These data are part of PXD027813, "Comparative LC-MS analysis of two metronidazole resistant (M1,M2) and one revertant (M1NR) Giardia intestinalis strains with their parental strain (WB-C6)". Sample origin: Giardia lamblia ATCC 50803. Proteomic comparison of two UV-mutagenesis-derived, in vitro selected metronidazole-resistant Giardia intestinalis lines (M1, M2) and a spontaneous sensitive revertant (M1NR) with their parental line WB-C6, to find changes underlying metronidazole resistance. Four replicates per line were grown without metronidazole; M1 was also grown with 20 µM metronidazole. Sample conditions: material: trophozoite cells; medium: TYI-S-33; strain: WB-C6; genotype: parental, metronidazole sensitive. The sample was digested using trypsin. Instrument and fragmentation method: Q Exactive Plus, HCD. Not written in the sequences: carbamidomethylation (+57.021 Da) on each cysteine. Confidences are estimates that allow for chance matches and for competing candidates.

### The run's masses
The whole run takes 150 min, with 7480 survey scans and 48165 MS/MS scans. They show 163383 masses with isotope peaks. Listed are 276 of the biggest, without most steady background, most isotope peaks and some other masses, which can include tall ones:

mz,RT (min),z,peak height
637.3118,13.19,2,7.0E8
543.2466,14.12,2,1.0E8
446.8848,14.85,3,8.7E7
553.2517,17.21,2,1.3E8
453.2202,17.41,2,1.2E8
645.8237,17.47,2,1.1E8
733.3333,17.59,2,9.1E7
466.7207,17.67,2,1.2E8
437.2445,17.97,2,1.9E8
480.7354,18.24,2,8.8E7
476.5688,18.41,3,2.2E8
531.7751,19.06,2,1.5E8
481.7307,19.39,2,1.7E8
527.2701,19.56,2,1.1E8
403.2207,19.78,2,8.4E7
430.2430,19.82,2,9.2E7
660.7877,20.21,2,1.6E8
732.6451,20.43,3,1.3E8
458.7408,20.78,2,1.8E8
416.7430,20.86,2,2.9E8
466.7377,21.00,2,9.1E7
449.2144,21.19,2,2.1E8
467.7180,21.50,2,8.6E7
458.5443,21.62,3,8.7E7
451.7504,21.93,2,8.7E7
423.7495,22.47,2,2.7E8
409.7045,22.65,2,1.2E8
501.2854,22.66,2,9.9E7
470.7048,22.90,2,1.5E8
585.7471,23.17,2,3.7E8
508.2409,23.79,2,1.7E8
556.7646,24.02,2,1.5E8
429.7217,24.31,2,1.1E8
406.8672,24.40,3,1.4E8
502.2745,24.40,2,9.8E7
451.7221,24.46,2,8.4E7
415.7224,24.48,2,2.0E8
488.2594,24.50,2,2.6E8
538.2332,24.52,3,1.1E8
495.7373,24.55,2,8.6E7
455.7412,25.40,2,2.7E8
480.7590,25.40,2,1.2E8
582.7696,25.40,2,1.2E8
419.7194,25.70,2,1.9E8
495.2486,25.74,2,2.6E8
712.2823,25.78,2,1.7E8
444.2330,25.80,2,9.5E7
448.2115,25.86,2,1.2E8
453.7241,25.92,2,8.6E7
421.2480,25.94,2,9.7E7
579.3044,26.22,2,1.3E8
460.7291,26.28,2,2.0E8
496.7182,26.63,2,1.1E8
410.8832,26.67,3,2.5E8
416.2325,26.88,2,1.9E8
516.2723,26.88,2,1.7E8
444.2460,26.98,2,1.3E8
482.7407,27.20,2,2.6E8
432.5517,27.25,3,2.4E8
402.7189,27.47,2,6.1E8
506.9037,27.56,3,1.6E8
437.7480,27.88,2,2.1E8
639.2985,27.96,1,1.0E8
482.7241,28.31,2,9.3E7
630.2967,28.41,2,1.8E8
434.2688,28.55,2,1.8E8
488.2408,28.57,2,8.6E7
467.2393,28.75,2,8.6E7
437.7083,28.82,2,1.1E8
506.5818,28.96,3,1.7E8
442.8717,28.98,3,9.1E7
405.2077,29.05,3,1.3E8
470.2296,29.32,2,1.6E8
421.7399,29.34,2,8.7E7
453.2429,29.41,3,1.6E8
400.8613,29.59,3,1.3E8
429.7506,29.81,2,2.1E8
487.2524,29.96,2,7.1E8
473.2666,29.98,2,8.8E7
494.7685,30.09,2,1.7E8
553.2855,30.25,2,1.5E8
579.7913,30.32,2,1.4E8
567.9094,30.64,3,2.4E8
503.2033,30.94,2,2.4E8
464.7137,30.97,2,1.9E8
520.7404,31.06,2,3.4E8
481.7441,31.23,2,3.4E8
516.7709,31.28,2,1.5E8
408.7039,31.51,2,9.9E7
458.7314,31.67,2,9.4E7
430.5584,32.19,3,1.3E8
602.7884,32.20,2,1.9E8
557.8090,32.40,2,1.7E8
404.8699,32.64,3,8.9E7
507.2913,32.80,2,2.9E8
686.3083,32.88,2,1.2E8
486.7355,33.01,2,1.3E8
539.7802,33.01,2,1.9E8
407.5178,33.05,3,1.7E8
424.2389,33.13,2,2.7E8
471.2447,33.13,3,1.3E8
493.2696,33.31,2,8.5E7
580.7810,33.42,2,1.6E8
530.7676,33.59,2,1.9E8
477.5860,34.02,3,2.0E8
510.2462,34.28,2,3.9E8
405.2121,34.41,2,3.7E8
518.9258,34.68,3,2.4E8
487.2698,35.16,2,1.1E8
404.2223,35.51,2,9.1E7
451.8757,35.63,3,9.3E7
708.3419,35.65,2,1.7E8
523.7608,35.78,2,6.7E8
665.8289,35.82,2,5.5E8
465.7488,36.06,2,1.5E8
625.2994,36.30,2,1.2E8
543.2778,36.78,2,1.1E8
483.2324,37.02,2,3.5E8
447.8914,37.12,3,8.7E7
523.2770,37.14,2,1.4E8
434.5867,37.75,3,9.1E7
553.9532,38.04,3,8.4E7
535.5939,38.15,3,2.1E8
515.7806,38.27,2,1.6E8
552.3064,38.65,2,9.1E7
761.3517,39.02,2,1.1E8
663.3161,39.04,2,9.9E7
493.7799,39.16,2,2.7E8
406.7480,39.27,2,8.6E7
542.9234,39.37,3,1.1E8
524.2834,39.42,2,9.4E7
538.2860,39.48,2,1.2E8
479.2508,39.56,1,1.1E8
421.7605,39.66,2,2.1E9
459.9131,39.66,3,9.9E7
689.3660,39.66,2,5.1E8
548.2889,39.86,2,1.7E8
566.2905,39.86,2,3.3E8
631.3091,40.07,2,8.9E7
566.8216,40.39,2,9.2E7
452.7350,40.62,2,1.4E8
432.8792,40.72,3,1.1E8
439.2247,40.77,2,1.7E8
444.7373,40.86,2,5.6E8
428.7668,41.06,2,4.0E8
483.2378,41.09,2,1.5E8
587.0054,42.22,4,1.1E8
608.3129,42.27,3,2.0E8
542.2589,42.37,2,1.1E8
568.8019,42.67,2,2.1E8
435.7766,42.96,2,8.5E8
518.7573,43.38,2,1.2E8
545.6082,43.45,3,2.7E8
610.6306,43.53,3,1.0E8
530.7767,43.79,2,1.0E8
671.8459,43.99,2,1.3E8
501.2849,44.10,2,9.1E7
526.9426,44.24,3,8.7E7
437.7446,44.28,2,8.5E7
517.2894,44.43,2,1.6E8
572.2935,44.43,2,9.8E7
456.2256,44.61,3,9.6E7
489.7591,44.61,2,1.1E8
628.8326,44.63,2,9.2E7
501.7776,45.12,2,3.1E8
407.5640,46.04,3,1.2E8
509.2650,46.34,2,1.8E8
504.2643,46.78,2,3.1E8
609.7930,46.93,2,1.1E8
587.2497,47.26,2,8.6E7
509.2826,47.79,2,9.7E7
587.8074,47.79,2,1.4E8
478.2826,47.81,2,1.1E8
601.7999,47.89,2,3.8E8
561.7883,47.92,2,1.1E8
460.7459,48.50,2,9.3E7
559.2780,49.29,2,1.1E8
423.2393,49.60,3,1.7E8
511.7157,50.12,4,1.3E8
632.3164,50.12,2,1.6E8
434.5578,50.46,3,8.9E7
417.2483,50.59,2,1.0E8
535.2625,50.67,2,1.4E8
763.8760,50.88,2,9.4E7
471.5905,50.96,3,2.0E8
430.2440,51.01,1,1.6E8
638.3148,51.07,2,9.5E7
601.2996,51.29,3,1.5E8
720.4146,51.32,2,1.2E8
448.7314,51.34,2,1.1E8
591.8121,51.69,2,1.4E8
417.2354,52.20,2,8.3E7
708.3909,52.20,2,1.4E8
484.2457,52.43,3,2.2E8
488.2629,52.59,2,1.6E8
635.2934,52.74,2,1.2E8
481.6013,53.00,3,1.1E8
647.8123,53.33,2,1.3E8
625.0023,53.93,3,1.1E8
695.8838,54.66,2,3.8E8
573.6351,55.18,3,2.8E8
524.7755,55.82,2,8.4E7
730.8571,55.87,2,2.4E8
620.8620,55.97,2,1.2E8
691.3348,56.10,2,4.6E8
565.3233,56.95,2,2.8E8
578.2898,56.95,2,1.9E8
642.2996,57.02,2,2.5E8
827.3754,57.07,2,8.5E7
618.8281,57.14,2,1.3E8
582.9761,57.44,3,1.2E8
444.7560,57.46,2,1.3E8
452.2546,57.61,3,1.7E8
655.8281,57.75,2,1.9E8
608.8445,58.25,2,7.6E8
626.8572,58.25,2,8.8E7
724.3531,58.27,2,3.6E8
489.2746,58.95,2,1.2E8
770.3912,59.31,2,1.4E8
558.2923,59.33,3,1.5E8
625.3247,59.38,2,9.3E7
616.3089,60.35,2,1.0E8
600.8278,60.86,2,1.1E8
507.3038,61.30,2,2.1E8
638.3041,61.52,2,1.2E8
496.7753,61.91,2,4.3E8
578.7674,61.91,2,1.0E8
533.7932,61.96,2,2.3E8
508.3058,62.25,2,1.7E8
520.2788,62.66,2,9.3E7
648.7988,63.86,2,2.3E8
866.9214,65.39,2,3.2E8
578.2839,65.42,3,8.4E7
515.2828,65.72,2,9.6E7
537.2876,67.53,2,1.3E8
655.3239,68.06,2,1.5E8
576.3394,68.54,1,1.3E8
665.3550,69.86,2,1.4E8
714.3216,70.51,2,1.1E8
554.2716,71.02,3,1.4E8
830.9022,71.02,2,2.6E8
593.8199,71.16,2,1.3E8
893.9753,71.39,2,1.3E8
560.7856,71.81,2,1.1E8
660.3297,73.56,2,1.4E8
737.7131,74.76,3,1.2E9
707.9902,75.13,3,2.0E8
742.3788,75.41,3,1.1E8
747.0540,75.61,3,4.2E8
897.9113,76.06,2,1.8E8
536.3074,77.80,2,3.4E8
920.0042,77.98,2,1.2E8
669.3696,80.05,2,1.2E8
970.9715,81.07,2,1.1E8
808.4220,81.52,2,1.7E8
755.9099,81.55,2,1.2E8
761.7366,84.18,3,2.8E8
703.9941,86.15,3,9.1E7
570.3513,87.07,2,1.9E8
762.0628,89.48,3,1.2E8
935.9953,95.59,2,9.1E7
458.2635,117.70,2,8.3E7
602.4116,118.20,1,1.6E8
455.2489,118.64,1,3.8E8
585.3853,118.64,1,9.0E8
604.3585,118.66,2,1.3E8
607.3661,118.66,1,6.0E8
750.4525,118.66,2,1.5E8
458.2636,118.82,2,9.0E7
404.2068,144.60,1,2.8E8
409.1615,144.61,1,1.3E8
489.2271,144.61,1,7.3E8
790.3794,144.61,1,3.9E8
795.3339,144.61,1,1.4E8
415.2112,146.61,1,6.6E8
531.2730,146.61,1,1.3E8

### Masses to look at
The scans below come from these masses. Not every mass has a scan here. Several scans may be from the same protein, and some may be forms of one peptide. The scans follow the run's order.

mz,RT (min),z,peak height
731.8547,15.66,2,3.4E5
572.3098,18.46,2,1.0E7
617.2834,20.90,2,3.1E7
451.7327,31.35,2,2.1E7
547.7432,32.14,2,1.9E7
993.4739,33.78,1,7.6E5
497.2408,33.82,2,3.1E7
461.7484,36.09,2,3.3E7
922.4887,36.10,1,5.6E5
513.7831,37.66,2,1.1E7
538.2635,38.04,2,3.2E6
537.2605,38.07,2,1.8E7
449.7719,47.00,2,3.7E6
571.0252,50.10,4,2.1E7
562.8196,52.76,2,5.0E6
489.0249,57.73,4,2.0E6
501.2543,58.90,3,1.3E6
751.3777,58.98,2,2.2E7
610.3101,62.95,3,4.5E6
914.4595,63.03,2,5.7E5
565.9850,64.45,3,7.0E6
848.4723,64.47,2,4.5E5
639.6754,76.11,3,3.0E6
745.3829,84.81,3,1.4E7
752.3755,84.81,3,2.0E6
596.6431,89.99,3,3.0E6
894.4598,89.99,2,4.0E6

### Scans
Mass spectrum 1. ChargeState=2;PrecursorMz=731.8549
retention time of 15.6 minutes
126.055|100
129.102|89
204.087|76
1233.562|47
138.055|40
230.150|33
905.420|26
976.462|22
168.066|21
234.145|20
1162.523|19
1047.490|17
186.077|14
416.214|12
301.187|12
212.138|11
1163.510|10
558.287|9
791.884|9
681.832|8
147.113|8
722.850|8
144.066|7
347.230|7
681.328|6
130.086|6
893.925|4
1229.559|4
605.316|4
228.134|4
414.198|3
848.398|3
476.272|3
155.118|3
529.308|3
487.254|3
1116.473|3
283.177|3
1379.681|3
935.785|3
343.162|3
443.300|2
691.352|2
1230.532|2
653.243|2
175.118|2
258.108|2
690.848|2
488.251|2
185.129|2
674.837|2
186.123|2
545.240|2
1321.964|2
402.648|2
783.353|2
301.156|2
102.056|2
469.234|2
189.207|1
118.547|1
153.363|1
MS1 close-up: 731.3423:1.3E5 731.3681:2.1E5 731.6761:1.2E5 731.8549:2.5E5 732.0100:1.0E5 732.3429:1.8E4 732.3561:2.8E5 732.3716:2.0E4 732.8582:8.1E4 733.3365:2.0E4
Candidate: TKADAAGDQEELSK
Certainty: 99%
Runners-up: none in contention
Source protein: Uncharacterized protein (GL50803_0017249, A8BAF5)
Fragment annotation: imm(E) = 102.056; y(1)-H2O = 129.102; y(1)-NH3 = 130.086; y(1) = 147.113; b(2)-H2O = 212.138; b(2) = 230.150; y(2) = 234.145; ADA internal = 258.108; b(3)-H2O = 283.177; b(3) = 301.187; y(3) = 347.230; b(4) = 416.214; b(5)-H2O = 469.234; y(4) = 476.272; b(5) = 487.254; b(6) = 558.287; y(5) = 605.316; y(13)(2+) = 681.328; y(13)(2+) iso1 = 681.832; parent-H2O(2+) = 722.850; y(7) = 848.398; y(8) = 905.420; y(9) = 976.462; y(10) = 1047.490; b(11) = 1116.473; y(11) = 1162.523; b(12) = 1229.559; y(12) = 1233.562

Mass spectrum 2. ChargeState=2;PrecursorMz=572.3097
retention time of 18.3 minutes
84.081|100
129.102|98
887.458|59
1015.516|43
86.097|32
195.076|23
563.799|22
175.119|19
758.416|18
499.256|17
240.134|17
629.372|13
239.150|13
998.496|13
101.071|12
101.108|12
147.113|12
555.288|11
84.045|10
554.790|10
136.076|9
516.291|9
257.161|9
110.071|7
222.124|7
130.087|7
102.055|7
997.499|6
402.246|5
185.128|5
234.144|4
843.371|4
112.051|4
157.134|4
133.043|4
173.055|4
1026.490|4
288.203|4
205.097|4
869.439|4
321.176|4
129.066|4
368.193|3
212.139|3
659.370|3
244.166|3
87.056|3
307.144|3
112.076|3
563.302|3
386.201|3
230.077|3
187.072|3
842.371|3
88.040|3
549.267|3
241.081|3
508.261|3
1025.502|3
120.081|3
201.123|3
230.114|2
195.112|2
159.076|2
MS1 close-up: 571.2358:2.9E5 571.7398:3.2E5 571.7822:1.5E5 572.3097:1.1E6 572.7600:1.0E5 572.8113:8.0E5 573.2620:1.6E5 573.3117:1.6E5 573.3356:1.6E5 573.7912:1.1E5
Candidate: KQEELNNIR
Certainty: 99%
Runners-up: none in contention
Source protein: Uncharacterized protein (GL50803_0017249, A8BAF5)
Fragment annotation: imm(E-H2O) = 84.045; imm(K-NH3) = 84.081; imm(L/I) = 86.097; imm(N) = 87.056; imm(Q) = 101.071; a(1) = 101.108; imm(E) = 102.055; y(1) = 175.119; b(2)-H2O = 239.150; b(2)-NH3 = 240.134; b(2) = 257.161; y(2) = 288.203; b(3)-H2O = 368.193; b(3) = 386.201; y(3) = 402.246; y(8)(2+) = 508.261; y(4) = 516.291; parent-H2O(2+) = 563.302; parent-NH3(2+) = 563.799; y(5) = 629.372; y(6) = 758.416; y(7)-H2O = 869.439; y(7) = 887.458; y(8)-H2O = 997.499; y(8)-NH3 = 998.496; y(8) = 1015.516

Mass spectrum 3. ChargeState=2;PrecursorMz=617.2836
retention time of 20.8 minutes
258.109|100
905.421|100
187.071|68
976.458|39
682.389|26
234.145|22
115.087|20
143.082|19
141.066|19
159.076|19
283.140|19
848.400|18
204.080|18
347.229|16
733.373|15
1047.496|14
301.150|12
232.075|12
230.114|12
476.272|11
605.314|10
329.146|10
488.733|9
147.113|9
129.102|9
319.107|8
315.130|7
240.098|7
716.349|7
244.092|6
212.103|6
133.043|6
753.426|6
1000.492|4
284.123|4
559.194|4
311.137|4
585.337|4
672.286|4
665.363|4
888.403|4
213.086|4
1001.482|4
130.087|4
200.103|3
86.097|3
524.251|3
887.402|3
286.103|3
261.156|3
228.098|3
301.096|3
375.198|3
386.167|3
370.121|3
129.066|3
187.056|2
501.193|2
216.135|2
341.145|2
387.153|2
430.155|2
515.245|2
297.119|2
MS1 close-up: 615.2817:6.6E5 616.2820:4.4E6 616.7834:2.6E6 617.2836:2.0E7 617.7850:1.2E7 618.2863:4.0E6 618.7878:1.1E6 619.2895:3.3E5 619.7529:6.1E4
Compared with scan 1, the neutral mass is about 229.14 Da lighter. Recurring here: that scan's y(2), y(3), y(4), y(5), y(7), y(8), y(9) and y(10). Moved by the same mass: that scan's b(4) to 187.071 (b(2) here), b(5) to 258.109 (b(3) here), b(6) to 329.146 (b(4) here).
Candidate: ADAAGDQEELSK
Certainty: 99%
Runners-up: none in contention
Source protein: Uncharacterized protein (GL50803_0017249, A8BAF5)
Fragment annotation: imm(L/I) = 86.097; AA-CO internal = 115.087; AG internal = 129.066; y(1)-H2O = 129.102; y(1)-NH3 = 130.087; AA internal = 143.082; y(1) = 147.113; a(2) = 159.076; b(2) = 187.071; AAG internal = 200.103; y(2)-H2O = 216.135; a(3) = 230.114; y(2) = 234.145; b(3)-H2O = 240.098; DQ internal = 244.092; b(3) = 258.109; a(4) = 301.150; b(4)-H2O = 311.137; DAAG internal = 315.130; b(4) = 329.146; y(3) = 347.229; b(5) = 386.167; QEE internal = 387.153; GDQE internal = 430.155; y(4) = 476.272; y(9)(2+) = 488.733; b(6) = 501.193; y(10)-H2O(2+) = 515.245; y(10)(2+) = 524.251; y(5) = 605.314; y(6)-NH3 = 716.349; y(6) = 733.373; y(7) = 848.400; y(8)-NH3 = 888.403; y(8) = 905.421; y(9) = 976.458; y(10) = 1047.496

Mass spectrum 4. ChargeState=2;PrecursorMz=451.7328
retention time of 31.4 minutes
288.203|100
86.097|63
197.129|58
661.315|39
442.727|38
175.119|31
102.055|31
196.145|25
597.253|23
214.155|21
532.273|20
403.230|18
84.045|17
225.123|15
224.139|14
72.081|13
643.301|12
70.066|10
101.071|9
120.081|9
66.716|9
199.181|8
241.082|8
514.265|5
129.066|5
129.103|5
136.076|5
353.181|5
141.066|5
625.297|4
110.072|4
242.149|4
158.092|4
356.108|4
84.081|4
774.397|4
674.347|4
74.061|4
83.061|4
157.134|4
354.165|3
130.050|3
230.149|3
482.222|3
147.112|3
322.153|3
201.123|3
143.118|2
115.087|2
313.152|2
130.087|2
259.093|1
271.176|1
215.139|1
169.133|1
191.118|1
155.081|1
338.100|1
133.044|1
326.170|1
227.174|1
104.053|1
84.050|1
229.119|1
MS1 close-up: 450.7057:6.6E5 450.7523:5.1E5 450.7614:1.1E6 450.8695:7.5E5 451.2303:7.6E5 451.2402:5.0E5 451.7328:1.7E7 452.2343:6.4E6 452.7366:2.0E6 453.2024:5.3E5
Candidate: QLEEDLR
Certainty: 99%
Runners-up: none in contention
Source protein: Uncharacterized protein (GL50803_0017249, A8BAF5)
Fragment annotation: imm(E-H2O) = 84.045; imm(L/I) = 86.097; a(1) = 101.071; imm(E) = 102.055; y(1)-NH3 = 158.092; y(1) = 175.119; DL-CO internal = 201.123; a(2) = 214.155; b(2)-H2O = 224.139; b(2)-NH3 = 225.123; DL internal = 229.119; EE-H2O internal = 241.082; b(2) = 242.149; EE internal = 259.093; y(2)-NH3 = 271.176; y(2) = 288.203; y(5)-H2O(2+) = 322.153; b(3)-H2O = 353.181; b(3)-NH3 = 354.165; y(3) = 403.230; parent-H2O(2+) = 442.727; b(4)-H2O = 482.222; y(4)-H2O = 514.265; y(4) = 532.273; b(5)-H2O = 597.253; y(5)-H2O = 643.301; y(5) = 661.315; y(6) = 774.397

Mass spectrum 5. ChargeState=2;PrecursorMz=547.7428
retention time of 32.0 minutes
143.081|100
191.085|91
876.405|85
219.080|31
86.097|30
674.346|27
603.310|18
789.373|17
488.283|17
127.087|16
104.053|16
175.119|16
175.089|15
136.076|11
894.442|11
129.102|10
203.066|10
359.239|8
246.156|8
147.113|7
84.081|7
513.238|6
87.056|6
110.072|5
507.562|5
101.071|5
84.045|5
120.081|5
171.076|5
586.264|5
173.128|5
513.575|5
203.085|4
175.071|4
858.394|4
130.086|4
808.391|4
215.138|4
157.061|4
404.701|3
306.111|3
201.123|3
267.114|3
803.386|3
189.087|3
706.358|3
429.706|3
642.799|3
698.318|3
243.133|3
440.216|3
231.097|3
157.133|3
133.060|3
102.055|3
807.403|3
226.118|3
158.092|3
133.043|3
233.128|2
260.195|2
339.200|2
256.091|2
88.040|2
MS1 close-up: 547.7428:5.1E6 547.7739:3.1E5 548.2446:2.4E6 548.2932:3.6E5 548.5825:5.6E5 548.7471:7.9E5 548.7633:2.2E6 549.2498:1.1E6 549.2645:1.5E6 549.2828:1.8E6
Candidate: SMSDADEIAR
Certainty: 99%
Runners-up: none in contention
Source protein: Uncharacterized protein (GL50803_0017249, A8BAF5)
Fragment annotation: imm(E-H2O) = 84.045; imm(L/I) = 86.097; imm(D) = 88.040; imm(E) = 102.055; imm(M) = 104.053; y(1)-NH3 = 158.092; SD-CO internal = 175.071; y(1) = 175.119; a(2) = 191.085; SD internal = 203.066; EI-CO internal = 215.138; b(2) = 219.080; EI internal = 243.133; y(2) = 246.156; b(3) = 306.111; y(3) = 359.239; y(4) = 488.283; y(5) = 603.310; y(6) = 674.346; y(7) = 789.373; y(8)-H2O = 858.394; y(8) = 876.405

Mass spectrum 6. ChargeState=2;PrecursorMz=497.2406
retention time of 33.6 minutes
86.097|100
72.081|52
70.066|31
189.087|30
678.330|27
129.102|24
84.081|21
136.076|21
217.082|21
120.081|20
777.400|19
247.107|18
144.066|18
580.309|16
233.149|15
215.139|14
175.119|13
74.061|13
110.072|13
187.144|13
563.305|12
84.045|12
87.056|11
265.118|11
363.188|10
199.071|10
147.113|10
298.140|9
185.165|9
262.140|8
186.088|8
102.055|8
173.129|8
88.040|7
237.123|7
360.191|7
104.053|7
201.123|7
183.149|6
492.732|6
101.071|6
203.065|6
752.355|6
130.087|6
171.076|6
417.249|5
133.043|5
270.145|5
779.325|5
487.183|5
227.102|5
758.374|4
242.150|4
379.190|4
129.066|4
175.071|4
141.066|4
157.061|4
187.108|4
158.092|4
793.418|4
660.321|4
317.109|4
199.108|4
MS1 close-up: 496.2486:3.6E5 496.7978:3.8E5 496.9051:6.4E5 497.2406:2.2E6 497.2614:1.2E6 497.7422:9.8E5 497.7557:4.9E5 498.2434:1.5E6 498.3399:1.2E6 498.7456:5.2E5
Candidate: DTVDSLTDK
Certainty: 99%
Runners-up: none in contention
Source protein: Uncharacterized protein (GL50803_0017249, A8BAF5)
Fragment annotation: imm(V) = 72.081; imm(T) = 74.061; imm(K-NH3) = 84.081; imm(L/I) = 86.097; a(1) = 88.040; y(1)-H2O = 129.102; y(1)-NH3 = 130.087; y(1) = 147.113; TV-CO internal = 173.129; DS-CO internal = 175.071; LT-CO internal = 187.144; a(2) = 189.087; b(2)-H2O = 199.071; TV internal = 201.123; DS internal = 203.065; LT internal = 215.139; b(2) = 217.082; y(2) = 262.140; b(3)-H2O = 298.140; y(3) = 363.188; y(5) = 563.305; y(6)-H2O = 660.321; y(6) = 678.330; y(7) = 777.400

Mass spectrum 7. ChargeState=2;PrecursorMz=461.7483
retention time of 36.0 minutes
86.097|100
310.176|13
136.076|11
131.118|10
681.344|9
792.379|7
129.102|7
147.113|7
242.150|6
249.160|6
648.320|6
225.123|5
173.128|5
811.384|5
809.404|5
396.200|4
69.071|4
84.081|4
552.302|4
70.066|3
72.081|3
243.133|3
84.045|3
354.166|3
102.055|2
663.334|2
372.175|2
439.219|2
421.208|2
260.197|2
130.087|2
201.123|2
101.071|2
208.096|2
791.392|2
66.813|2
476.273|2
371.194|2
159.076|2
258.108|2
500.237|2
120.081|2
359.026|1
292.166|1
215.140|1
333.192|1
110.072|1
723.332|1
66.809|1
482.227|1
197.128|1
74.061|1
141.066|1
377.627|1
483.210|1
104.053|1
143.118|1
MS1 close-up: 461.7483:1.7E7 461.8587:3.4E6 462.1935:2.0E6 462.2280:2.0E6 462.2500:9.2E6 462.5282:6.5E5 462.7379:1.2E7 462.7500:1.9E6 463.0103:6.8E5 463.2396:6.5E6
Candidate: IQELEYK
Certainty: 99%
Runners-up: none in contention
Source protein: Uncharacterized protein (GL50803_0017249, A8BAF5)
Fragment annotation: imm(E-H2O) = 84.045; imm(K-NH3) = 84.081; imm(L/I) = 86.097; imm(Q) = 101.071; imm(E) = 102.055; y(1)-H2O = 129.102; y(1)-NH3 = 130.087; imm(Y) = 136.076; y(1) = 147.113; EL-CO internal = 215.140; b(2)-NH3 = 225.123; b(2) = 242.150; EL internal = 243.133; QE internal = 258.108; y(2)-H2O = 292.166; y(2) = 310.176; b(3)-NH3 = 354.166; b(3) = 371.194; ELE internal = 372.175; y(6)-H2O(2+) = 396.200; y(3)-H2O = 421.208; y(3) = 439.219; QELE internal = 500.237; y(4) = 552.302; y(5)-H2O = 663.334; y(5) = 681.344; y(6)-H2O = 791.392; y(6)-NH3 = 792.379; y(6) = 809.404

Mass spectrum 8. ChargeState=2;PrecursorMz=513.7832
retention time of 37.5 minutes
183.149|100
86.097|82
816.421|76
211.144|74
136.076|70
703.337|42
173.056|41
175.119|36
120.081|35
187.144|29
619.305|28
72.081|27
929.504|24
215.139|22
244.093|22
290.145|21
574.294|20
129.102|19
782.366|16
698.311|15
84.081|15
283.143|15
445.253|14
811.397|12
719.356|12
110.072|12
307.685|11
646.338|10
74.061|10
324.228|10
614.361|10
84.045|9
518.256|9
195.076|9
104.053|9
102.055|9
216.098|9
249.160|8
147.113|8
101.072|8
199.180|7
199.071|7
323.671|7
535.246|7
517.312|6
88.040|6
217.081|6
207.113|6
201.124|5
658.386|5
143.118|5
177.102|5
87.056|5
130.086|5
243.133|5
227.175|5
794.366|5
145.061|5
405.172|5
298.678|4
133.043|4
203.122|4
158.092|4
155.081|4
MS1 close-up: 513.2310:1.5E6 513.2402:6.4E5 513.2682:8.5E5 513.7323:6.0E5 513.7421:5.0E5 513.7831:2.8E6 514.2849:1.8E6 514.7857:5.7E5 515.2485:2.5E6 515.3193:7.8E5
Candidate: PLLEEAQAR
Certainty: 99%
Runners-up: none in contention
Source protein: Uncharacterized protein (GL50803_0017249, A8BAF5)
Fragment annotation: imm(E-H2O) = 84.045; imm(L/I) = 86.097; imm(Q) = 101.072; imm(E) = 102.055; y(1)-NH3 = 158.092; y(1) = 175.119; a(2) = 183.149; LL-CO internal = 199.180; b(2) = 211.144; LE-CO internal = 215.139; LL internal = 227.175; LE internal = 243.133; b(3) = 324.228; y(4) = 445.253; y(5) = 574.294; y(6) = 703.337; y(7) = 816.421; y(8) = 929.504

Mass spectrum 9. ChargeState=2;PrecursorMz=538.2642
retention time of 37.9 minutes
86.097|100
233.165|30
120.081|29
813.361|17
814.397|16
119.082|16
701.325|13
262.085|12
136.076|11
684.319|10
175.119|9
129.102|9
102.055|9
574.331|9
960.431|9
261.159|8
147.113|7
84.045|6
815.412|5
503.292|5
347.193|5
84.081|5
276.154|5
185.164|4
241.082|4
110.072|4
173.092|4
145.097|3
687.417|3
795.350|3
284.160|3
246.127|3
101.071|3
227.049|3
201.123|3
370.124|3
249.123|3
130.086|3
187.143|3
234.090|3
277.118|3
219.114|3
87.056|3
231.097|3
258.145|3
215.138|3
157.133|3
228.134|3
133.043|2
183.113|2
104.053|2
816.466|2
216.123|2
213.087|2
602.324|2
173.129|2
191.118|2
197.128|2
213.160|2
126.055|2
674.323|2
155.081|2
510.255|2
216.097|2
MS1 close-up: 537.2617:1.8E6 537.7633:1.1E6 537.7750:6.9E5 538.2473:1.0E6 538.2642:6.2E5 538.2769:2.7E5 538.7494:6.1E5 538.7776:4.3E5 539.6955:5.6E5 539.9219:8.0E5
Candidate: IFESSYAEK picked at isotope +2
Certainty: 99%
Runners-up: none in contention
Source protein: Uncharacterized protein (GL50803_0017249, A8BAF5)
Fragment annotation: imm(E-H2O) = 84.045; imm(K-NH3) = 84.081; imm(L/I) = 86.097; imm(E) = 102.055; imm(F) = 120.081; y(1)-H2O = 129.102; y(1)-NH3 = 130.086; imm(Y) = 136.076; y(1) = 147.113; a(2) = 233.165; FE-CO internal = 249.123; y(2)-H2O = 258.145; b(2) = 261.159; y(2) = 276.154; FE internal = 277.118; y(3) = 347.193; y(4) = 510.255; y(6) = 684.319; y(7)-H2O = 795.350; y(7) = 813.361; y(8) = 960.431

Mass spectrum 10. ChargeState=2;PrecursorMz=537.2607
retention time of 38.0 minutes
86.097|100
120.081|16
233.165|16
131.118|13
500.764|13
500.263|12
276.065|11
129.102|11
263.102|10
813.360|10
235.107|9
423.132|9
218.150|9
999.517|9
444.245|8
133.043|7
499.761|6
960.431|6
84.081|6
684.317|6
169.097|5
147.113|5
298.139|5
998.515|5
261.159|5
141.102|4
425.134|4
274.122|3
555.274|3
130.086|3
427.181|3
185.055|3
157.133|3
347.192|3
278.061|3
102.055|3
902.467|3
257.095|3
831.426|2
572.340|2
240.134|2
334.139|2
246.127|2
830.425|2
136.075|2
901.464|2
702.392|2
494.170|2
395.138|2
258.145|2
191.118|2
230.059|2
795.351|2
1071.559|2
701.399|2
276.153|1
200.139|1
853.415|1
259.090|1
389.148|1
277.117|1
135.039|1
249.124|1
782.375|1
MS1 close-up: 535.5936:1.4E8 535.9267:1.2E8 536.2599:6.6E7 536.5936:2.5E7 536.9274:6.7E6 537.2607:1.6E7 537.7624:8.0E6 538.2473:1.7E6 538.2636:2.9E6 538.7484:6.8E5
Candidate: IFESSYAEK
Certainty: 99%
Runners-up: none in contention
Source protein: Uncharacterized protein (GL50803_0017249, A8BAF5)
Fragment annotation: imm(K-NH3) = 84.081; imm(L/I) = 86.097; imm(E) = 102.055; imm(F) = 120.081; y(1)-H2O = 129.102; y(1)-NH3 = 130.086; imm(Y) = 136.075; y(1) = 147.113; a(2) = 233.165; YA internal = 235.107; FE-CO internal = 249.124; y(2)-H2O = 258.145; b(2) = 261.159; y(2) = 276.153; FE internal = 277.117; y(3) = 347.192; y(6) = 684.317; y(7)-H2O = 795.351; y(7) = 813.360; y(8) = 960.431

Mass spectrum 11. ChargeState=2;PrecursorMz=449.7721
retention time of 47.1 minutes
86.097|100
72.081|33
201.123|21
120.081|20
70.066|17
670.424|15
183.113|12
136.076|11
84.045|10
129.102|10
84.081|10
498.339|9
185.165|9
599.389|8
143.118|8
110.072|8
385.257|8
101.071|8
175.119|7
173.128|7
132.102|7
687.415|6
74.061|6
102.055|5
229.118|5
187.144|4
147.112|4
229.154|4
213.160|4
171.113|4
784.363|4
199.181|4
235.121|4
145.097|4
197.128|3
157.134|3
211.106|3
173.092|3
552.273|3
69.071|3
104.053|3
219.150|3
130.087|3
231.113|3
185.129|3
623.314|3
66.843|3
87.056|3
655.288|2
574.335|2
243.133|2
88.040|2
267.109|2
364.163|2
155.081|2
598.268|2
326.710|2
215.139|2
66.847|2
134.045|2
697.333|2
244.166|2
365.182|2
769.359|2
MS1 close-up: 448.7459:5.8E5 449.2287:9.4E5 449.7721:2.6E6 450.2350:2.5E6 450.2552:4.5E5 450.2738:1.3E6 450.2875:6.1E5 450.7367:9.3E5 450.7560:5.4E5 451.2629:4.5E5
Candidate: EVATIRPL
Certainty: 99%
Runners-up: none in contention
Source protein: Uncharacterized protein (GL50803_0017249, A8BAF5)
Fragment annotation: imm(P) = 70.066; imm(V) = 72.081; imm(T) = 74.061; imm(E-H2O) = 84.045; imm(L/I) = 86.097; a(1) = 102.055; y(1) = 132.102; VA-CO internal = 143.118; AT-CO internal = 145.097; AT-H2O internal = 155.081; VA internal = 171.113; AT internal = 173.092; TI-CO internal = 187.144; TI-H2O internal = 197.128; a(2) = 201.123; b(2)-H2O = 211.106; TI internal = 215.139; b(2) = 229.118; y(2) = 229.154; y(6)-H2O(2+) = 326.710; y(3) = 385.257; y(4) = 498.339; y(5) = 599.389; y(6) = 670.424

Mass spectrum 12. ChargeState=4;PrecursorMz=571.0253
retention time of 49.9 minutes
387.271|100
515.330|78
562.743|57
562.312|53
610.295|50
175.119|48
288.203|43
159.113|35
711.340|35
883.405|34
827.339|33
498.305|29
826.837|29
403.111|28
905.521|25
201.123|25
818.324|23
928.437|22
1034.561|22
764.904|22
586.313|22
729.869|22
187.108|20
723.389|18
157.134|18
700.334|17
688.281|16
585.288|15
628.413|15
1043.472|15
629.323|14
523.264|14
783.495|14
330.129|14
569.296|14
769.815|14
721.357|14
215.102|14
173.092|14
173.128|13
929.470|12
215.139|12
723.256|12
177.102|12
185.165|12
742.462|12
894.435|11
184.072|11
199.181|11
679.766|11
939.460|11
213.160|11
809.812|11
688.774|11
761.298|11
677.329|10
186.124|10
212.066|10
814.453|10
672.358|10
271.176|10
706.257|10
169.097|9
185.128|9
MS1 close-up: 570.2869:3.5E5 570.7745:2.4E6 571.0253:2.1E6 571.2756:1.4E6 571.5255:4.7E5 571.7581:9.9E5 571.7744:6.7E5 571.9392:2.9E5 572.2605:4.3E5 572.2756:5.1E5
Candidate: NNQHDNVDTAHEYNLQVLR picked at isotope +1
Certainty: 99%
Runners-up: none in contention
Source protein: Uncharacterized protein (GL50803_0017249, A8BAF5)
Fragment annotation: TA internal = 173.092; y(1) = 175.119; VL-CO internal = 185.165; VD-CO internal = 187.108; b(2)-NH3 = 212.066; VL internal = 213.160; VD internal = 215.102; y(2)-NH3 = 271.176; y(2) = 288.203; y(3) = 387.271; y(4)-NH3 = 498.305; y(4) = 515.330; y(9)(2+) = 586.313; y(5) = 628.413; y(11)(2+) = 672.358; b(12)-NH3(2+) = 679.766; b(12)(2+) = 688.281; b(6)-NH3 = 706.257; y(12)-NH3(2+) = 721.357; y(12)(2+) = 729.869; y(6) = 742.462; b(13)-NH3(2+) = 761.298; b(13)(2+) = 769.815; b(14)-NH3(2+) = 818.324; b(14)(2+) = 826.837; b(14)(2+) iso1 = 827.339; y(7) = 905.521; y(8) = 1034.561

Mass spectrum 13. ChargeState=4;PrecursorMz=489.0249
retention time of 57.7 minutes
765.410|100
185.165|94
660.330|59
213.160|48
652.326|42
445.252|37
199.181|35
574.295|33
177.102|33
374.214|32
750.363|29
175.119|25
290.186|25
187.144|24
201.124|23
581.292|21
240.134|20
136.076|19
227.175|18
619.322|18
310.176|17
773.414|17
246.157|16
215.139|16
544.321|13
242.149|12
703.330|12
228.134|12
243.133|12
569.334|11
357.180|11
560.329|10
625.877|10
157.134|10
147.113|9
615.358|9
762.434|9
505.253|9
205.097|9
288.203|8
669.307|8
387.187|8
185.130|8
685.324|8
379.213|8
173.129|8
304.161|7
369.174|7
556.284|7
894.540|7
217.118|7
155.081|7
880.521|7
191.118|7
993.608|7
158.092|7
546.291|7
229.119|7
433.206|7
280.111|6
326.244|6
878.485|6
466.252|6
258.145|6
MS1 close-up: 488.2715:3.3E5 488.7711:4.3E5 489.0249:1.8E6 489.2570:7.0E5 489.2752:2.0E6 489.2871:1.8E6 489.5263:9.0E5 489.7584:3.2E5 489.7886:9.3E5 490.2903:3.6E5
Relative to scan 8, the neutral mass is about 926.52 Da heavier. Recurring here: that scan's y(1), y(4), y(5) and y(6).
Candidate: EKEVATIRPLLEEAQAR
Certainty: 99%
Runners-up: none in contention
Source protein: Uncharacterized protein (GL50803_0017249, A8BAF5)
Fragment annotation: y(1)-NH3 = 158.092; y(1) = 175.119; b(2)-H2O = 240.134; y(2) = 246.157; b(2) = 258.145; b(3)-H2O = 369.174; y(3) = 374.214; b(3) = 387.187; y(4) = 445.252; y(5)-H2O = 556.284; b(10)-H2O(2+) = 560.329; b(10)(2+) = 569.334; y(5) = 574.295; b(11)(2+) = 625.877; y(6)-H2O = 685.324; y(6) = 703.330

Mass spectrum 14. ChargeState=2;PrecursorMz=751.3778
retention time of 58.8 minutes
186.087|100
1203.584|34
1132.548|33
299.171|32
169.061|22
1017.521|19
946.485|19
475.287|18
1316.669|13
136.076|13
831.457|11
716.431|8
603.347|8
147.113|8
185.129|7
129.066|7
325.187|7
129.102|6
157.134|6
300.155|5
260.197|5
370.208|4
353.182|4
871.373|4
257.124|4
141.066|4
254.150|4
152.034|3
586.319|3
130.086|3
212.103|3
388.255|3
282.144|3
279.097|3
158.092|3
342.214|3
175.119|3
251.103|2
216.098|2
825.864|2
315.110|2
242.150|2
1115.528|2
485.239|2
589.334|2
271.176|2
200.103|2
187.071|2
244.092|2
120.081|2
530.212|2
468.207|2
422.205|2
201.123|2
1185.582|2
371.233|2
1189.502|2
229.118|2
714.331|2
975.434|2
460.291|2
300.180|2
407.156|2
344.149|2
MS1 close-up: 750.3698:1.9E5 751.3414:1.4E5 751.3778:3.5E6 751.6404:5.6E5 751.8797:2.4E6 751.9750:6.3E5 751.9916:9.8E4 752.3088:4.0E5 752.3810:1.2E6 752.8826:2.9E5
Candidate: GQLADADDLQSQLK
Certainty: 99%
Runners-up: none in contention
Source protein: Uncharacterized protein (GL50803_0017249, A8BAF5)
Fragment annotation: y(1)-H2O = 129.102; y(1)-NH3 = 130.086; y(1) = 147.113; LA-CO internal = 157.134; a(2) = 158.092; b(2)-NH3 = 169.061; LA internal = 185.129; b(2) = 186.087; AD internal = 187.071; DL-CO internal = 201.123; QS internal = 216.098; DL internal = 229.118; QL internal = 242.150; y(2) = 260.197; a(3) = 271.176; b(3)-NH3 = 282.144; b(3) = 299.171; LAD internal = 300.155; a(4) = 342.214; b(4)-NH3 = 353.182; b(4) = 370.208; y(3) = 388.255; b(5)-NH3 = 468.207; y(4) = 475.287; b(5) = 485.239; y(5)-NH3 = 586.319; y(5) = 603.347; y(6) = 716.431; y(7) = 831.457; y(8) = 946.485; y(9) = 1017.521; y(10)-NH3 = 1115.528; y(10) = 1132.548; y(11)-H2O = 1185.582; y(11) = 1203.584; y(12) = 1316.669

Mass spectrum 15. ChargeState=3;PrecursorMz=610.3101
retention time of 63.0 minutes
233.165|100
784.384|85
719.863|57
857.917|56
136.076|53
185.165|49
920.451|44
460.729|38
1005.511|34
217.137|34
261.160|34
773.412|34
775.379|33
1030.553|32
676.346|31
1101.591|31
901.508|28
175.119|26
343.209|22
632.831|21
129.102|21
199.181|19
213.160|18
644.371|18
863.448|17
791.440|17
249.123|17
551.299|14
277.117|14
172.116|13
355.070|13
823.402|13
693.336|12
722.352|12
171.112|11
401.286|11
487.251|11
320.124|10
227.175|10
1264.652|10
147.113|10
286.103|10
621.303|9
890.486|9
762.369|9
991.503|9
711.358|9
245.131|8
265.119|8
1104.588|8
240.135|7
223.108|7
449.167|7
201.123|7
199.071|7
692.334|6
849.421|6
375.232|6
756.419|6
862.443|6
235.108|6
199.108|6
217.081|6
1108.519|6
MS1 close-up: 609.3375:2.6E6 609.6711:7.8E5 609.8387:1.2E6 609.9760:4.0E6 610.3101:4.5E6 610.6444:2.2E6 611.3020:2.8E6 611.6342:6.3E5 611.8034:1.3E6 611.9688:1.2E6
Candidate: IFESSYAEKENELLR picked at isotope +1
Certainty: 99%
Runners-up: none in contention
Source protein: Uncharacterized protein (GL50803_0017249, A8BAF5)
Fragment annotation: imm(Y) = 136.076; y(1) = 175.119; ES-H2O internal = 199.071; LL-CO internal = 199.181; ES internal = 217.081; LL internal = 227.175; a(2) = 233.165; YA internal = 235.108; FE-CO internal = 249.123; b(2) = 261.160; FE internal = 277.117; y(3) = 401.286; y(9)(2+) = 551.299; y(10)(2+) = 632.831; y(5) = 644.371; y(11)(2+) = 676.346; y(12)(2+) = 719.863; y(6) = 773.412; y(13)-H2O(2+) = 775.379; y(13)(2+) = 784.384; y(14)(2+) = 857.917; y(7) = 901.508; y(8) = 1030.553; y(9) = 1101.591; y(10) = 1264.652

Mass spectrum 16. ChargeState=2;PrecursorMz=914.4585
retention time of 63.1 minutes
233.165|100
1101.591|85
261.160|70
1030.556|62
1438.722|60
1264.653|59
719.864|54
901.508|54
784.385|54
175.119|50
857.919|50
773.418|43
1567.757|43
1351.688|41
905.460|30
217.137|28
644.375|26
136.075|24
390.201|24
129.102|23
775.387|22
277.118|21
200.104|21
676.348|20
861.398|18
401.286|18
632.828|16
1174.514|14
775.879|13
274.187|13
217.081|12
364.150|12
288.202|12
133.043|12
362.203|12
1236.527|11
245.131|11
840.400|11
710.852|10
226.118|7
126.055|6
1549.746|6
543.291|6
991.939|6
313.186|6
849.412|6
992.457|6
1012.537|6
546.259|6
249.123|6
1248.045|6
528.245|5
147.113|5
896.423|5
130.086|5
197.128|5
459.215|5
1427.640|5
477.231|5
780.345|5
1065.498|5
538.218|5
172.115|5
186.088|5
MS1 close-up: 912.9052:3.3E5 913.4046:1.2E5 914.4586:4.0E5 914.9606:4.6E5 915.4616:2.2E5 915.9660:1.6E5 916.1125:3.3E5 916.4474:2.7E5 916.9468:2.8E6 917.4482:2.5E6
Relative to scan 10, this peptide measures about 754.40 Da heavier. The peaks in common include that scan's b(2). Moved by the same mass: scan 10's y(1) to 901.508 (y(7) here), y(2) to 1030.556 (y(8) here), y(3) to 1101.591 (y(9) here), y(6) to 1438.722 (y(12) here), y(7) to 1567.757 (y(13) here).
Candidate: IFESSYAEKENELLR
Certainty: 99%
Runners-up: none in contention
Source protein: Uncharacterized protein (GL50803_0017249, A8BAF5)
Fragment annotation: imm(Y) = 136.075; y(1) = 175.119; ES internal = 217.081; a(2) = 233.165; FE-CO internal = 249.123; b(2) = 261.160; FE internal = 277.118; y(2) = 288.202; a(3) = 362.203; FES internal = 364.150; b(3) = 390.201; y(3) = 401.286; b(4) = 477.231; b(5)-H2O = 546.259; y(10)(2+) = 632.828; y(5) = 644.375; y(11)(2+) = 676.348; y(12)-H2O(2+) = 710.852; y(12)(2+) = 719.864; y(6) = 773.418; y(13)-H2O(2+) = 775.387; y(13)-NH3(2+) = 775.879; y(13)(2+) = 784.385; y(14)-NH3(2+) = 849.412; y(14)(2+) = 857.919; y(7) = 901.508; parent-H2O(2+) = 905.460; y(8)-H2O = 1012.537; y(8) = 1030.556; y(9) = 1101.591; y(10) = 1264.653; y(11) = 1351.688; b(12) = 1427.640; y(12) = 1438.722; y(13)-H2O = 1549.746; y(13) = 1567.757

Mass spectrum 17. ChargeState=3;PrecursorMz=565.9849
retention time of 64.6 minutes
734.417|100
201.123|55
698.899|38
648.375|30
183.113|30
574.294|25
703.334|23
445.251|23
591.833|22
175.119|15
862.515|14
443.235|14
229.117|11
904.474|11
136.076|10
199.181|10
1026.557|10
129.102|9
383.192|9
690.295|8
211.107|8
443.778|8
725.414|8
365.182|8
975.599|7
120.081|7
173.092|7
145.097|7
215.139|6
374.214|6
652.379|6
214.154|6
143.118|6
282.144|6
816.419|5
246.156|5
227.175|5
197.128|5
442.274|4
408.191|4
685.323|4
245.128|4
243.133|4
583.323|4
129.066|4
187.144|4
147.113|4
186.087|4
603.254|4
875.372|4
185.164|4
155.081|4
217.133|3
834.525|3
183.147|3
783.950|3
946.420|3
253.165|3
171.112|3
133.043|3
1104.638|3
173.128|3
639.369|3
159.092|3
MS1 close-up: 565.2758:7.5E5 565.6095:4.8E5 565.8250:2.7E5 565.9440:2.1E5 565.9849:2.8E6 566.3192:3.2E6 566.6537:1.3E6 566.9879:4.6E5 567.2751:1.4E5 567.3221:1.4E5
Compared with scan 13, this peptide measures about 257.14 Da lighter. The peaks in common include that scan's y(1), y(2), y(3), y(4), y(5) and y(6).
Candidate: EVATIRPLLEEAQAR
Certainty: 99%
Runners-up: none in contention
Source protein: Uncharacterized protein (GL50803_0017249, A8BAF5)
Fragment annotation: VA-CO internal = 143.118; AT-CO internal = 145.097; AT-H2O internal = 155.081; VA internal = 171.112; AT internal = 173.092; y(1) = 175.119; TI-CO internal = 187.144; TI-H2O internal = 197.128; LL-CO internal = 199.181; a(2) = 201.123; b(2)-H2O = 211.107; TI internal = 215.139; LL internal = 227.175; b(2) = 229.117; LE internal = 243.133; y(2) = 246.156; b(3)-H2O = 282.144; y(3) = 374.214; b(4)-H2O = 383.192; ATIR internal = 442.274; y(4) = 445.251; y(5) = 574.294; y(10)-NH3(2+) = 583.323; y(10)(2+) = 591.833; y(11)-H2O(2+) = 639.369; y(11)(2+) = 648.375; b(6)-H2O = 652.379; y(6)-H2O = 685.323; y(12)(2+) = 698.899; y(6) = 703.334; y(13)-H2O(2+) = 725.414; y(13)(2+) = 734.417; y(14)(2+) = 783.950; y(7) = 816.419; b(8)-H2O = 862.515; b(9)-H2O = 975.599; y(9) = 1026.557; b(10)-H2O = 1104.638

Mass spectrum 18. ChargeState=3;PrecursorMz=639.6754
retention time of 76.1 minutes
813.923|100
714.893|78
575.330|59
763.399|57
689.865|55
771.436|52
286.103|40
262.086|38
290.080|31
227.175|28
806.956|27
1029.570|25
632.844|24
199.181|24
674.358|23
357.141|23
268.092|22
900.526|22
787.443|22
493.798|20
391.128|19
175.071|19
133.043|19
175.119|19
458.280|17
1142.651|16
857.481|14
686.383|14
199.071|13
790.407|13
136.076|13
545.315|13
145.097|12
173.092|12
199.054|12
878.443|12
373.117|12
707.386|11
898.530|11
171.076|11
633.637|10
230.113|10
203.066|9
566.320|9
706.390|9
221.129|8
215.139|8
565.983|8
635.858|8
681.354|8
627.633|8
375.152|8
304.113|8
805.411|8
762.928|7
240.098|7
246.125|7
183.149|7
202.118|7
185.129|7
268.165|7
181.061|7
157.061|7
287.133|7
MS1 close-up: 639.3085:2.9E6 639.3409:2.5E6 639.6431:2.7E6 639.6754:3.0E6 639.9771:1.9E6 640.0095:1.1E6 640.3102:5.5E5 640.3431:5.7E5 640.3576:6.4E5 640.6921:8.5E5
Candidate: DSTALGTQLELLEQNRK picked at isotope +1
Certainty: 99%
Runners-up: none in contention
Source protein: Uncharacterized protein (GL50803_0017249, A8BAF5)
Fragment annotation: a(2) = 175.071; b(2) = 203.066; b(3)-H2O = 286.103; GTQ internal = 287.133; b(3) = 304.113; b(4)-H2O = 357.141; b(4) = 375.152; y(4) = 545.315; y(10)(2+) = 635.858; y(5) = 674.358; y(11)(2+) = 686.383; y(12)(2+) = 714.893; y(13)-NH3(2+) = 762.928; y(13)(2+) = 771.436; y(6) = 787.443; y(14)(2+) = 806.956; y(15)(2+) = 857.481; y(7) = 900.526; y(8) = 1029.570; y(9) = 1142.651

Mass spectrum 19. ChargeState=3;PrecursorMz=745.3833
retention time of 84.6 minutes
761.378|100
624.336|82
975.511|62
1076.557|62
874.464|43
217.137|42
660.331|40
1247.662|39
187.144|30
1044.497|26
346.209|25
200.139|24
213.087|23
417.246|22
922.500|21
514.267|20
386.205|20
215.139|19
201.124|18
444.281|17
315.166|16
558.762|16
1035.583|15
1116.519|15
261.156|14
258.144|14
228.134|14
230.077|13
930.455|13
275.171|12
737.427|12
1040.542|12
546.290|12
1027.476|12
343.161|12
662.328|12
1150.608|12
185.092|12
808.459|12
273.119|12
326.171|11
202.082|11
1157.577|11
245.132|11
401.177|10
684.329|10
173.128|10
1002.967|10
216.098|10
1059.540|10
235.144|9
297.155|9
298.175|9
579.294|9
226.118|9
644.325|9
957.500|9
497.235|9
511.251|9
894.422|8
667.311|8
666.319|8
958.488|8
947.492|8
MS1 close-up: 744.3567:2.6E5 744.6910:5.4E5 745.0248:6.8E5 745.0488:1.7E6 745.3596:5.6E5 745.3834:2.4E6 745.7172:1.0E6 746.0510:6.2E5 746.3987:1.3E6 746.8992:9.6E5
Candidate: ISNAQSTIDNLTTLTNEAAQK picked at isotope +1
Certainty: 99%
Runners-up: none in contention
Source protein: Uncharacterized protein (GL50803_0017249, A8BAF5)
Fragment annotation: a(2) = 173.128; TI-CO internal = 187.144; NL-CO internal = 200.139; b(2) = 201.124; SN internal = 202.082; TI internal = 215.139; QS internal = 216.098; NL internal = 228.134; DN internal = 230.077; y(2)-NH3 = 258.144; SNA internal = 273.119; y(2) = 275.171; b(3)-H2O = 297.155; b(3) = 315.166; IDN internal = 343.161; y(3) = 346.209; b(4) = 386.205; SNAQ internal = 401.177; y(4) = 417.246; b(5)-NH3 = 497.235; b(5) = 514.267; y(5) = 546.290; y(6) = 660.331; b(7)-H2O = 684.329; y(7) = 761.378; y(8) = 874.464; b(9) = 930.455; y(9)-H2O = 957.500; y(9)-NH3 = 958.488; y(9) = 975.511; b(10)-NH3 = 1027.476; b(10) = 1044.497; y(10)-NH3 = 1059.540; y(10) = 1076.557; b(11) = 1157.577

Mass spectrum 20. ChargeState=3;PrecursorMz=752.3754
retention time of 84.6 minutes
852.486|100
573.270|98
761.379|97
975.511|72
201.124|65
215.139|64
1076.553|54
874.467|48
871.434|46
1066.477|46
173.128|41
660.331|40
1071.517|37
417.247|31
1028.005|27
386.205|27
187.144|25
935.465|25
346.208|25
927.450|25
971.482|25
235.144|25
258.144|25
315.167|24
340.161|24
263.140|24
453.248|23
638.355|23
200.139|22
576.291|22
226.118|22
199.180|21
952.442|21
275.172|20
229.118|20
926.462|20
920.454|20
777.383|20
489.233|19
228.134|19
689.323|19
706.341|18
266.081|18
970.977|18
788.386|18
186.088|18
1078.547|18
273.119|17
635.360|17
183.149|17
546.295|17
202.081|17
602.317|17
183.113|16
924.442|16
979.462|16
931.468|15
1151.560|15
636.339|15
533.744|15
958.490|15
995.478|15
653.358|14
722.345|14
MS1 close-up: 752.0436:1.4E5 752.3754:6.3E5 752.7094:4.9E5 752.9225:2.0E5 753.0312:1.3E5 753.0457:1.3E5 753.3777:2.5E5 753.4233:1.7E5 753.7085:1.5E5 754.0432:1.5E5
Candidate: ISNAQSTIDNLTTLTNEAAQK + a sodium ion in place of a proton (+21.982 Da) (site open)
Certainty: 90%
Runners-up: none in contention
Source protein: Uncharacterized protein (GL50803_0017249, A8BAF5)
Fragment annotation: a(2) = 173.128; b(2)-H2O = 183.113; NA internal = 186.088; TI-CO internal = 187.144; NL-CO internal = 200.139; b(2) = 201.124; SN internal = 202.081; TI internal = 215.139; NL internal = 228.134; y(2)-NH3 = 258.144; SNA internal = 273.119; y(2) = 275.172; b(3) = 315.167; y(3) = 346.208; b(4) = 386.205; y(4) = 417.247; y(5) = 546.295; y(6) = 660.331; y(7) = 761.379; y(14)(2+) = 777.383; y(16)(2+) = 871.434; y(8) = 874.467; a(9) = 924.442; y(17)-H2O(2+) = 926.462; y(17)(2+) = 935.465; b(9) = 952.442; y(9)-NH3 = 958.490; y(18)(2+) = 970.977; y(18)(2+) iso1 = 971.482; y(9) = 975.511; y(19)(2+) = 1028.005; b(10) = 1066.477; y(20)(2+) = 1071.517; y(10) = 1076.553

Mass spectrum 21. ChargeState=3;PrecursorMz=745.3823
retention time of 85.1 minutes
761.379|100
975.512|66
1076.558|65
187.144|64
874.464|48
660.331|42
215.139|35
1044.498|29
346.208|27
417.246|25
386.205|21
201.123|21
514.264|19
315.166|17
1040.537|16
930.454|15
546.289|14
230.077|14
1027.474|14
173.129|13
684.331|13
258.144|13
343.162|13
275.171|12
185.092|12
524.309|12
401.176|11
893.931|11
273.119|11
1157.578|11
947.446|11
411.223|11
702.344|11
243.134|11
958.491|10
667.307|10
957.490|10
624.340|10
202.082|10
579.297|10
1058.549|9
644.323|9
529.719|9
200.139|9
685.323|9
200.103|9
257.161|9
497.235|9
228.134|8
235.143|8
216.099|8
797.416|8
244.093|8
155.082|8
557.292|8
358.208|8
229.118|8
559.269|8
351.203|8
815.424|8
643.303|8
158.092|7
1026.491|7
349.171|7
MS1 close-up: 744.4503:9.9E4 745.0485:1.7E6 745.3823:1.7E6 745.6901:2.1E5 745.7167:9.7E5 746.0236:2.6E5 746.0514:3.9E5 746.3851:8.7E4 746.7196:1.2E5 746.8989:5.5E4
Candidate: ISNAQSTIDNLTTLTNEAAQK picked at isotope +1
Certainty: 99%
Runners-up: none in contention
Source protein: Uncharacterized protein (GL50803_0017249, A8BAF5)
Fragment annotation: a(2) = 173.129; TI-CO internal = 187.144; AQ internal = 200.103; NL-CO internal = 200.139; b(2) = 201.123; SN internal = 202.082; TI internal = 215.139; QS internal = 216.099; NL internal = 228.134; ID internal = 229.118; DN internal = 230.077; NE internal = 244.093; y(2)-H2O = 257.161; y(2)-NH3 = 258.144; SNA internal = 273.119; y(2) = 275.171; b(3) = 315.166; IDN internal = 343.162; y(3) = 346.208; a(4) = 358.208; b(4) = 386.205; SNAQ internal = 401.176; y(4) = 417.246; b(5)-NH3 = 497.235; b(5) = 514.264; y(5) = 546.289; y(6)-NH3 = 643.303; y(6) = 660.331; b(7)-H2O = 684.331; b(7) = 702.344; y(7) = 761.379; b(8)-H2O = 797.416; b(8) = 815.424; y(8) = 874.464; b(9) = 930.454; y(9)-NH3 = 958.491; y(9) = 975.512; b(10)-H2O = 1026.491; b(10)-NH3 = 1027.474; b(10) = 1044.498; y(10)-H2O = 1058.549; y(10) = 1076.558; b(11) = 1157.578

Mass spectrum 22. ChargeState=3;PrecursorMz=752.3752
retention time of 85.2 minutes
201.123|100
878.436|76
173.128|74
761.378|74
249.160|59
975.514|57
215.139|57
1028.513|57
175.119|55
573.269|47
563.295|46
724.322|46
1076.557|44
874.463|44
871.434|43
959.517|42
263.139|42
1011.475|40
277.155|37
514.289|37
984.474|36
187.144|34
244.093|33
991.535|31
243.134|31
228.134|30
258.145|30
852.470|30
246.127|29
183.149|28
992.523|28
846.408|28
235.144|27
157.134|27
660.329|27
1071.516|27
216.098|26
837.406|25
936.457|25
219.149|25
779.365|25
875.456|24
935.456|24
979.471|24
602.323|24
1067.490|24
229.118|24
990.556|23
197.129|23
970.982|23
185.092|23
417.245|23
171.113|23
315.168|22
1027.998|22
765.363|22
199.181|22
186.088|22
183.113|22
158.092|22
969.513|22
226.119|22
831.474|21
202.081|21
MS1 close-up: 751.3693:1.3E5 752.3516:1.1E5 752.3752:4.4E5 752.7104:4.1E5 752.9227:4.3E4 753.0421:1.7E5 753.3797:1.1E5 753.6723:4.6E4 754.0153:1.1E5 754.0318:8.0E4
The same neutral mass and time as scan 20, whose y(8), y(9), y(10), y(16)(2+), y(17)(2+), y(18)(2+), y(19)(2+) and y(20)(2+) recur. So it is probably the same peptide, though this scan can't settle it alone.
Candidate: no reliable match

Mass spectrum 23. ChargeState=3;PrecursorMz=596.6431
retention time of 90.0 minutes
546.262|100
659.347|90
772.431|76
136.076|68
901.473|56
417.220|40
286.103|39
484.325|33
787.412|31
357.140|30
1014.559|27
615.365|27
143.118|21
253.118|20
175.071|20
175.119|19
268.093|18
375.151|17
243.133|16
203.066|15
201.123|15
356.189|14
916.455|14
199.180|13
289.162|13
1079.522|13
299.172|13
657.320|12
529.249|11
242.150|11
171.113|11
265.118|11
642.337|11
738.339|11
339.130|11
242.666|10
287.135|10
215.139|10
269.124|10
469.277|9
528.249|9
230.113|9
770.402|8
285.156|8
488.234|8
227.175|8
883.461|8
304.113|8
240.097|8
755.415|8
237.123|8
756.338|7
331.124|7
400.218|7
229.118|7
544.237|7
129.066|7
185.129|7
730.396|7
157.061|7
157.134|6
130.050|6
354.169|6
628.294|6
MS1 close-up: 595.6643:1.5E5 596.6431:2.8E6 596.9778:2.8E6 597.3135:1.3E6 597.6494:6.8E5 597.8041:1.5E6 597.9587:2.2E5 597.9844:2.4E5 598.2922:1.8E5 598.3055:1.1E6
Candidate: DSTALGTQLELLEQNR
Certainty: 99%
Runners-up: none in contention
Source protein: Uncharacterized protein (GL50803_0017249, A8BAF5)
Fragment annotation: AL-CO internal = 157.134; a(2) = 175.071; y(1) = 175.119; AL internal = 185.129; LL-CO internal = 199.180; b(2) = 203.066; LE-CO internal = 215.139; LL internal = 227.175; TQ internal = 230.113; QL internal = 242.150; LE internal = 243.133; GTQ-H2O internal = 269.124; b(3)-H2O = 286.103; GTQ internal = 287.135; y(2) = 289.162; b(3) = 304.113; b(4)-H2O = 357.140; b(4) = 375.151; LGTQ internal = 400.218; y(3) = 417.220; b(5) = 488.234; y(4)-H2O = 528.249; y(4) = 546.262; b(7)-H2O = 628.294; y(11)-NH3(2+) = 642.337; y(5) = 659.347; y(6) = 772.431; y(7)-H2O = 883.461; y(7) = 901.473; y(8) = 1014.559
Further peaks fit a co-eluting peptide: AVNALLQYEGDMPIVR/3 at m/z 596.98, with b(2) = 171.113; b(3) = 285.156; b(5) = 469.277; y(4) = 484.325; y(5) = 615.365; y(6) = 730.396; y(7) = 787.412; y(8) = 916.455; y(9) = 1079.522

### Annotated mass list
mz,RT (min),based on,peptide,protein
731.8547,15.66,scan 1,TKADAAGDQEELSK,Uncharacterized protein (A8BAF5)
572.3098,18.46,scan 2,KQEELNNIR,Uncharacterized protein (A8BAF5)
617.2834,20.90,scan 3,ADAAGDQEELSK,Uncharacterized protein (A8BAF5)
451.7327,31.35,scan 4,QLEEDLR,Uncharacterized protein (A8BAF5)
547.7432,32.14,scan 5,SMSDADEIAR,Uncharacterized protein (A8BAF5)
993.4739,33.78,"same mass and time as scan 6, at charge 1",DTVDSLTDK,Uncharacterized protein (A8BAF5)
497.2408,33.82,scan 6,DTVDSLTDK,Uncharacterized protein (A8BAF5)
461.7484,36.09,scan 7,IQELEYK,Uncharacterized protein (A8BAF5)
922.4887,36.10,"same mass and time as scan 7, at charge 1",IQELEYK,Uncharacterized protein (A8BAF5)
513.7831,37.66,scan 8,PLLEEAQAR,Uncharacterized protein (A8BAF5)
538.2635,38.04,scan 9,IFESSYAEK picked at isotope +2,Uncharacterized protein (A8BAF5)
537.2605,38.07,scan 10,IFESSYAEK,Uncharacterized protein (A8BAF5)
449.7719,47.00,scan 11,EVATIRPL,Uncharacterized protein (A8BAF5)
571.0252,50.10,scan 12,NNQHDNVDTAHEYNLQVLR picked at isotope +1,Uncharacterized protein (A8BAF5)
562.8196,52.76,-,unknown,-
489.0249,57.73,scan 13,EKEVATIRPLLEEAQAR,Uncharacterized protein (A8BAF5)
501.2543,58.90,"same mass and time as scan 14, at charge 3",GQLADADDLQSQLK,Uncharacterized protein (A8BAF5)
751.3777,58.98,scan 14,GQLADADDLQSQLK,Uncharacterized protein (A8BAF5)
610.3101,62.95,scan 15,IFESSYAEKENELLR picked at isotope +1,Uncharacterized protein (A8BAF5)
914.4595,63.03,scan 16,IFESSYAEKENELLR,Uncharacterized protein (A8BAF5)
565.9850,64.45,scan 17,EVATIRPLLEEAQAR,Uncharacterized protein (A8BAF5)
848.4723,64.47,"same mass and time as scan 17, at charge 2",EVATIRPLLEEAQAR,Uncharacterized protein (A8BAF5)
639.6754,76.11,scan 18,DSTALGTQLELLEQNRK picked at isotope +1,Uncharacterized protein (A8BAF5)
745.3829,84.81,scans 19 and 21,ISNAQSTIDNLTTLTNEAAQK picked at isotope +1,Uncharacterized protein (A8BAF5)
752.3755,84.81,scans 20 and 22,"ISNAQSTIDNLTTLTNEAAQK and a sodium ion in place of a proton (+21.982 Da), position not fixed by the fragments",Uncharacterized protein (A8BAF5)
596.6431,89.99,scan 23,DSTALGTQLELLEQNR,Uncharacterized protein (A8BAF5)
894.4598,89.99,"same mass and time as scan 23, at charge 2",DSTALGTQLELLEQNR,Uncharacterized protein (A8BAF5)

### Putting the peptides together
- Scans 1, 2, 3, 4, 5, 6, 7, 8, 9, 10, 11, 12, 13, 14, 15, 16, 17, 18, 19, 20, 21 and 23: 18 peptides of Uncharacterized protein (GL50803_0017249, A8BAF5). These scans cover residues 925-952, 997-1010, 1013-1022, 1031-1047, 1050-1073, 1088-1115, 1128-1141, 1149-1155 and 1168-1184 of its 1675 residues.